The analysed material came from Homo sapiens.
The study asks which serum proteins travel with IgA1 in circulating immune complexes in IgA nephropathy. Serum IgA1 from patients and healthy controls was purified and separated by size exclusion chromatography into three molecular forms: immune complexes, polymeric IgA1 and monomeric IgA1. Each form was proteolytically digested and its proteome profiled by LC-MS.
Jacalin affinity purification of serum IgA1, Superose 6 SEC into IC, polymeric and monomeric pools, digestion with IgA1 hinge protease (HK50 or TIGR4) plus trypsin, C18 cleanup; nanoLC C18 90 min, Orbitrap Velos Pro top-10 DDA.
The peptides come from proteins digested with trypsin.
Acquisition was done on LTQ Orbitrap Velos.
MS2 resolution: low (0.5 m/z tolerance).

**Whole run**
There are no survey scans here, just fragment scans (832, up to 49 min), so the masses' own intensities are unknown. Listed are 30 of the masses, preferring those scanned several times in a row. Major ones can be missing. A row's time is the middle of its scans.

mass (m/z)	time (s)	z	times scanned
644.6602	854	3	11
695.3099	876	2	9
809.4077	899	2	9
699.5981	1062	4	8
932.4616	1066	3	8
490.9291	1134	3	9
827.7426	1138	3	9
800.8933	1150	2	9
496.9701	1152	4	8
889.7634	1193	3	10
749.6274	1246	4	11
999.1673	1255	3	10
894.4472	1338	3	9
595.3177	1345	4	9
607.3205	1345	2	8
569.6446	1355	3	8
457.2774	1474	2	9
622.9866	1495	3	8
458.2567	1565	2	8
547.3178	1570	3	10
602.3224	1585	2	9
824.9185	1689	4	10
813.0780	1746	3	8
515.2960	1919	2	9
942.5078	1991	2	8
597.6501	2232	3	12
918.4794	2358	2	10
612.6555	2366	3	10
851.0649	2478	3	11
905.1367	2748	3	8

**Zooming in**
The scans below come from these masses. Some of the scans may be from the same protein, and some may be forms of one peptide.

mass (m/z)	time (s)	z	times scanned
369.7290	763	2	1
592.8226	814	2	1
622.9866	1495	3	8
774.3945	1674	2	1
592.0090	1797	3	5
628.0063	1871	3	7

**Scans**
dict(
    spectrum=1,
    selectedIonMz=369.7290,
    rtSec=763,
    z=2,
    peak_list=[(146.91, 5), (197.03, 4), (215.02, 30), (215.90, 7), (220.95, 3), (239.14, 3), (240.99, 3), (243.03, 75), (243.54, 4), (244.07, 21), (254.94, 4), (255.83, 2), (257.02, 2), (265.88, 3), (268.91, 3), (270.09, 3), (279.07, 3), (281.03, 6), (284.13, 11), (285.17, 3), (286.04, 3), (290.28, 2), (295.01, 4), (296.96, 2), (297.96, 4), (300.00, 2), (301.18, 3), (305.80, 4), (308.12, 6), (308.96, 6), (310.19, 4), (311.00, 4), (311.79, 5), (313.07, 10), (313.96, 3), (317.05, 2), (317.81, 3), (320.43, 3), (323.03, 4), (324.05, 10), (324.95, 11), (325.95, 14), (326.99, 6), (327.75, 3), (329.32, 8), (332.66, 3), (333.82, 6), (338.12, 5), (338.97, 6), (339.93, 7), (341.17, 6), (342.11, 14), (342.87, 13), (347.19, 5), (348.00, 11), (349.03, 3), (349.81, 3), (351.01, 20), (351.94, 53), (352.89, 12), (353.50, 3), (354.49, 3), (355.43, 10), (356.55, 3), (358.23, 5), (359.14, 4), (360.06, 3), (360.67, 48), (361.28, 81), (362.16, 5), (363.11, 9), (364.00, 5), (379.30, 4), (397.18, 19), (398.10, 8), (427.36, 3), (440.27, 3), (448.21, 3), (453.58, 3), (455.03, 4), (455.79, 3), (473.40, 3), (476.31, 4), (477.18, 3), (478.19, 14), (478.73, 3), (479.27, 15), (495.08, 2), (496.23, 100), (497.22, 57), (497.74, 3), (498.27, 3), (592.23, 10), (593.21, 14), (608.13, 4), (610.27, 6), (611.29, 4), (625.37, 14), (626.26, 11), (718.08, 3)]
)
Peak annotations: 592.23 b6 | 478.19 b5-NH3 | 360.67 parent-H2O++
Interpretation: AKPTPPK, 50%; or ILPNGPK, 10%

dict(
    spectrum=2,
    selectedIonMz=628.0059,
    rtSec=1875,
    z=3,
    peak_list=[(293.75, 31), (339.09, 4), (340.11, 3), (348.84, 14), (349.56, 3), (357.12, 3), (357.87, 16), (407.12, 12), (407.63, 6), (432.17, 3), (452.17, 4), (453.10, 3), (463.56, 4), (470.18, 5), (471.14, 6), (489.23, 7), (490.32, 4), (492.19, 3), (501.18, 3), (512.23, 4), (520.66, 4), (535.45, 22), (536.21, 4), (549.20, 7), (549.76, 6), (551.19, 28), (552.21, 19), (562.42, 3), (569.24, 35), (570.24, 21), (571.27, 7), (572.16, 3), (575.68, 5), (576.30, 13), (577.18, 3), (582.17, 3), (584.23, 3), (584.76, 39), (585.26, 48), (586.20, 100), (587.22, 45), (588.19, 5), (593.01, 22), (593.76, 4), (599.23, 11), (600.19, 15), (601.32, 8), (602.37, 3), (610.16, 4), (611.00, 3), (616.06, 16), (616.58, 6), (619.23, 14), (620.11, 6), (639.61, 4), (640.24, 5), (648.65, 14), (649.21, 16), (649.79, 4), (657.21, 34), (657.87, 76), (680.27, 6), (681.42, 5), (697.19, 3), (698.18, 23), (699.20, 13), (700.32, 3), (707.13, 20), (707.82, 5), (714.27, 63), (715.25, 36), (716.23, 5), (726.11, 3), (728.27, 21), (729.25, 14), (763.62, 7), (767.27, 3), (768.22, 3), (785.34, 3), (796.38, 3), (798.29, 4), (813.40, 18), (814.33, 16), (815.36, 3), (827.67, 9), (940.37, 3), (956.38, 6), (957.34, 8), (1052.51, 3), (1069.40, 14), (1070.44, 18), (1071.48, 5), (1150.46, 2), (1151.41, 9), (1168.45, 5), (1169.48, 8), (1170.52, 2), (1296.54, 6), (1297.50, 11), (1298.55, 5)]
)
Peak annotations: 569.24 y5 | 585.26 y10++ | 707.13 y12++ | 763.62 y13++ | 827.67 y14++ | 599.23 b5 | 1070.44 b9 | 657.21 b11++ | 551.19 y5-H2O | 576.30 y10-H2O++ | 648.65 b11-H2O++ | 1071.48 b9 isotope
Interpretation: DIKLENLMLDKDGHIK, 45%
Source protein: RAC-beta serine/threonine-protein kinase (AKT2, P31751) (or a close relative), if the peptide is right

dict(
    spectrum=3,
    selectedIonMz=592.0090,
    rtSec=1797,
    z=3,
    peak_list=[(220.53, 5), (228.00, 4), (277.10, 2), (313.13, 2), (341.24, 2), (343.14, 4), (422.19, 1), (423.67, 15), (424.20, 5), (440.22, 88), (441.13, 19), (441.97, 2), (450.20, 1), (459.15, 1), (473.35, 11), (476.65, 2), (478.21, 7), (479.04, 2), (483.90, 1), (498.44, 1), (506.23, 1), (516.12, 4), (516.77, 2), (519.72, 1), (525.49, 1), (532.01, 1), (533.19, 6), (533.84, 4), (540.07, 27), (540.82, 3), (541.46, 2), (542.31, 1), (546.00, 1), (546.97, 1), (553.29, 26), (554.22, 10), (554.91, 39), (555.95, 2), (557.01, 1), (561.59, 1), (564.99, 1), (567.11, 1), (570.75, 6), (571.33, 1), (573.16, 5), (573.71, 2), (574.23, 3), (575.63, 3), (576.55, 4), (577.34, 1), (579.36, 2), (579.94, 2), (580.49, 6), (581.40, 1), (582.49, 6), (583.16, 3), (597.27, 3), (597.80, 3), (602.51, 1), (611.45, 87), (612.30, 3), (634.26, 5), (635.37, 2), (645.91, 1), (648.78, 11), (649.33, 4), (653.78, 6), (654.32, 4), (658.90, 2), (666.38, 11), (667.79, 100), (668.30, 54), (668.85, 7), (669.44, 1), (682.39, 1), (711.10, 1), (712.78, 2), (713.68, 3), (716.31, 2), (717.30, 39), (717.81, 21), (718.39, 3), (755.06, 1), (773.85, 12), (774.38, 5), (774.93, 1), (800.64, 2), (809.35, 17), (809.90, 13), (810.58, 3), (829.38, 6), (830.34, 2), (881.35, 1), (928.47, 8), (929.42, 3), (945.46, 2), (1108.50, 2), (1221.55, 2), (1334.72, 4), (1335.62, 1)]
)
Peak annotations: 343.14 y3 | 440.22 y4 | 553.29 y5 | 666.38 y6 | 928.47 y8 | 570.75 y10++ | 648.78 y11++ | 717.30 y12++ | 773.85 y13++ | 809.35 y14++ | 540.07 y14+++ | 478.21 b5 | 634.26 b6 | 423.67 b8++ | 945.46 b9 | 473.35 b9++ | 554.91 b10++ | 611.45 b11++ | 1334.72 b12 | 667.79 b12++ | 716.31 b13++ | 658.90 b12-H2O++ | 441.13 y4 isotope | 479.04 b5 isotope | 554.22 y5 isotope | 635.37 b6 isotope | 929.42 y8 isotope | 1335.62 b12 isotope
Interpretation: GVALHRPDVYLLPPAR, 99%
Source protein: Immunoglobulin heavy constant mu (IGHM, P01871) (or a close relative)

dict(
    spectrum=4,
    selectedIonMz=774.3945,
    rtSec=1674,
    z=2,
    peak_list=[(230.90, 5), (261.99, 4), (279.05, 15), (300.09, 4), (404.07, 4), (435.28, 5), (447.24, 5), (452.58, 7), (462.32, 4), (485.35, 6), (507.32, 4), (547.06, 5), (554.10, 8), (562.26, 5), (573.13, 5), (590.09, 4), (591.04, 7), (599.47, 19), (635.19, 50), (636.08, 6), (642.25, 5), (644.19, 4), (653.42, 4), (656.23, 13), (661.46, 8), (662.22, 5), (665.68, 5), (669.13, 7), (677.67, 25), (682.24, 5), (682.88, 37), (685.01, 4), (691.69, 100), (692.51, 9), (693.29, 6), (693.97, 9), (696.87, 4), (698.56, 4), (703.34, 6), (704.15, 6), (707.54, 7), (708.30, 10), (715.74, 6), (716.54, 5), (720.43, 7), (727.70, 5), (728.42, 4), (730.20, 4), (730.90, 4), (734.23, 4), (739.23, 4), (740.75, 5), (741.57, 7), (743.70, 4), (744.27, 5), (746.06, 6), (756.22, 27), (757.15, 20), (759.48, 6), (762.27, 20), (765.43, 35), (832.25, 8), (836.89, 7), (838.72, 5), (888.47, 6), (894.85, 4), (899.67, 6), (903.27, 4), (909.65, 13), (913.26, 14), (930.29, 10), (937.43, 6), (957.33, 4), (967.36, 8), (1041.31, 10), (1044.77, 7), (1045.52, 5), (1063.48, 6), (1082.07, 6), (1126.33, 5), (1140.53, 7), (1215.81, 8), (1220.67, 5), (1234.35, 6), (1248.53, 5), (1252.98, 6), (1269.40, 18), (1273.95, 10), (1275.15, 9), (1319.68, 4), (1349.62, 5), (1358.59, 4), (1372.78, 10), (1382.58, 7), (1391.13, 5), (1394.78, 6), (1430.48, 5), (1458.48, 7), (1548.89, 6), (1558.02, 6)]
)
Peak annotations: 279.05 y2 | 507.32 y4 | 720.43 y6 | 1063.48 y9 | 1248.53 y12 | 300.09 b3 | 1041.31 b11 | 1140.53 b12 | 1269.40 b13 | 635.19 b13++ | 1382.58 b14 | 691.69 b14++ | 765.43 parent-H2O++
Interpretation: LADGGATNQGRVEIF, 99%
Source protein: Galectin-3-binding protein (LGALS3BP, Q08380)

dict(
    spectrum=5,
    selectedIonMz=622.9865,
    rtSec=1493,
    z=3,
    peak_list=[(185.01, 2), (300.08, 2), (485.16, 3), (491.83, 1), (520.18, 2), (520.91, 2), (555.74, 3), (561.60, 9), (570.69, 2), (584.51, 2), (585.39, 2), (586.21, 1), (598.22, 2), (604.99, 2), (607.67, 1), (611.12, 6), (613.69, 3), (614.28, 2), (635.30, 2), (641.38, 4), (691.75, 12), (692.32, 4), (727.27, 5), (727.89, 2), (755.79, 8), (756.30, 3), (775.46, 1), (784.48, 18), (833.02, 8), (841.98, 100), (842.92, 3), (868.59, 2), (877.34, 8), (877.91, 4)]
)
Peak annotations: 598.22 y4 | 520.18 y8++ | 641.38 y10++ | 755.79 y13++ | 784.48 y14++ | 841.98 y15++ | 877.34 y16++ | 585.39 y16+++ | 833.02 y15-H2O++ | 561.60 y15+++ or b12-H2O++ | 691.75 y11++ or b14++
Interpretation: LADGGATNQGRVEIFYR, 99%
Source protein: Galectin-3-binding protein (LGALS3BP, Q08380)

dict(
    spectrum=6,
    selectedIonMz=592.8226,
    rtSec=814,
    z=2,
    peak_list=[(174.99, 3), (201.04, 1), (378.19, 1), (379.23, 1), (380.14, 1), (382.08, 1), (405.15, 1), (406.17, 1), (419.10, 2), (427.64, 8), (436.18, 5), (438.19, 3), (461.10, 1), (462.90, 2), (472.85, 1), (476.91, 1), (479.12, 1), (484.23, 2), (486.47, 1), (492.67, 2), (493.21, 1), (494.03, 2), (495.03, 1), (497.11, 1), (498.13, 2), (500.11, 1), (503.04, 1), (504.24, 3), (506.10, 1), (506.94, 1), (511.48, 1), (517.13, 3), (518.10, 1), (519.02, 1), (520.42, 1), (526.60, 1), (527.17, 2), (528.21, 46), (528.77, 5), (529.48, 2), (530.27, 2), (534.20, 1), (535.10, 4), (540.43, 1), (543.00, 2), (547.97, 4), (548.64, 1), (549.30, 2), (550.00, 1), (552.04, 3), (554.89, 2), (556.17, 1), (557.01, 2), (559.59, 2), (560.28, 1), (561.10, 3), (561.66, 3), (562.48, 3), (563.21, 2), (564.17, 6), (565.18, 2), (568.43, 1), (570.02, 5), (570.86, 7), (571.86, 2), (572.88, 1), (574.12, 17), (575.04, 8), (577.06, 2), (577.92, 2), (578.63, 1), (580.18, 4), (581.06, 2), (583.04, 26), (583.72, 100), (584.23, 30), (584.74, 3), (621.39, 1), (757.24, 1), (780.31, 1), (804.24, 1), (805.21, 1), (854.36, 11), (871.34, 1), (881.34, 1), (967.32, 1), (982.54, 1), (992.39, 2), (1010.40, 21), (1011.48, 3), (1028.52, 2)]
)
Peak annotations: 174.99 y1 | 504.24 y4 | 436.18 y7++ | 528.21 y9++ | 1010.40 b9 | 854.36 y7-NH3 | 992.39 b9-H2O | 583.72 parent-H2O++ | 1011.48 b9 isotope
Interpretation: EALPNRVTER, 99%
Source protein: Immunoglobulin heavy constant mu (IGHM, P01871) (or a close relative)

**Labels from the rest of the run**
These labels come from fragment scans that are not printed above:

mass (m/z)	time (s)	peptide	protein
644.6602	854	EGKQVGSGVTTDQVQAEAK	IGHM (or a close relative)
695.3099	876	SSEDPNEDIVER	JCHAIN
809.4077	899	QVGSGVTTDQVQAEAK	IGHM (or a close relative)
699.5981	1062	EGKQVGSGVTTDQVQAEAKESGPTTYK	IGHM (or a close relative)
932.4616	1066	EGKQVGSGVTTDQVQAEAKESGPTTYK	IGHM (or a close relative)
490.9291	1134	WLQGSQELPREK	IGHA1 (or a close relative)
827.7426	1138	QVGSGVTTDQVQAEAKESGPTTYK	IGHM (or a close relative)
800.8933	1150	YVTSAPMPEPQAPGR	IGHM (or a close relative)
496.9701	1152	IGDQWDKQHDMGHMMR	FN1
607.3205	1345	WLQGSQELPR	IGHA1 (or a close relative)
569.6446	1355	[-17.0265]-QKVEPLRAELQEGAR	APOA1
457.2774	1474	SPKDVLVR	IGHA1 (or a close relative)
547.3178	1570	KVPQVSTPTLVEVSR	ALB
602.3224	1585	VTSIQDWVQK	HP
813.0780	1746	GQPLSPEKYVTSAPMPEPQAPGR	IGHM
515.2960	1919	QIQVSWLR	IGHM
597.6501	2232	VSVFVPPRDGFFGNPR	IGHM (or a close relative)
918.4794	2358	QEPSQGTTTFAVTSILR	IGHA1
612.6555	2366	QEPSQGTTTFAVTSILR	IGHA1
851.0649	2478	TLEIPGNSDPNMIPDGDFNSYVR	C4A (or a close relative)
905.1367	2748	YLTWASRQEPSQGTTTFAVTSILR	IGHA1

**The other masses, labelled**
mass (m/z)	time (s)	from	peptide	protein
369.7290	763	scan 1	AKPTPPK (uncertain)	-
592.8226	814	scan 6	EALPNRVTER	IGHM (or a close relative)
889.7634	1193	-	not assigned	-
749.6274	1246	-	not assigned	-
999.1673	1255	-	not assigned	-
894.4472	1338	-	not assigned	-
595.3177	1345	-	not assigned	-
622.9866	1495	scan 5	LADGGATNQGRVEIFYR	LGALS3BP
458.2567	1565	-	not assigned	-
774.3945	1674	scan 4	LADGGATNQGRVEIF	LGALS3BP
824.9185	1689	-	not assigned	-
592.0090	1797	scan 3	GVALHRPDVYLLPPAR	IGHM (or a close relative)
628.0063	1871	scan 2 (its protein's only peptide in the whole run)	DIKLENLMLDKDGHIK (only a guess)	AKT2 (or a close relative), if the peptide is right (rests on one peptide)
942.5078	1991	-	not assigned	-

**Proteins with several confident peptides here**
- Scans 3 and 6: 2 peptides of Immunoglobulin heavy constant mu (IGHM, P01871). These scans cover residues 323-338 and 418-427 of its 474 residues. Each could also come from a close relative.
- Scans 4 and 5: 2 peptides of Galectin-3-binding protein (LGALS3BP, Q08380). These scans cover residues 26-42 of its 585 residues.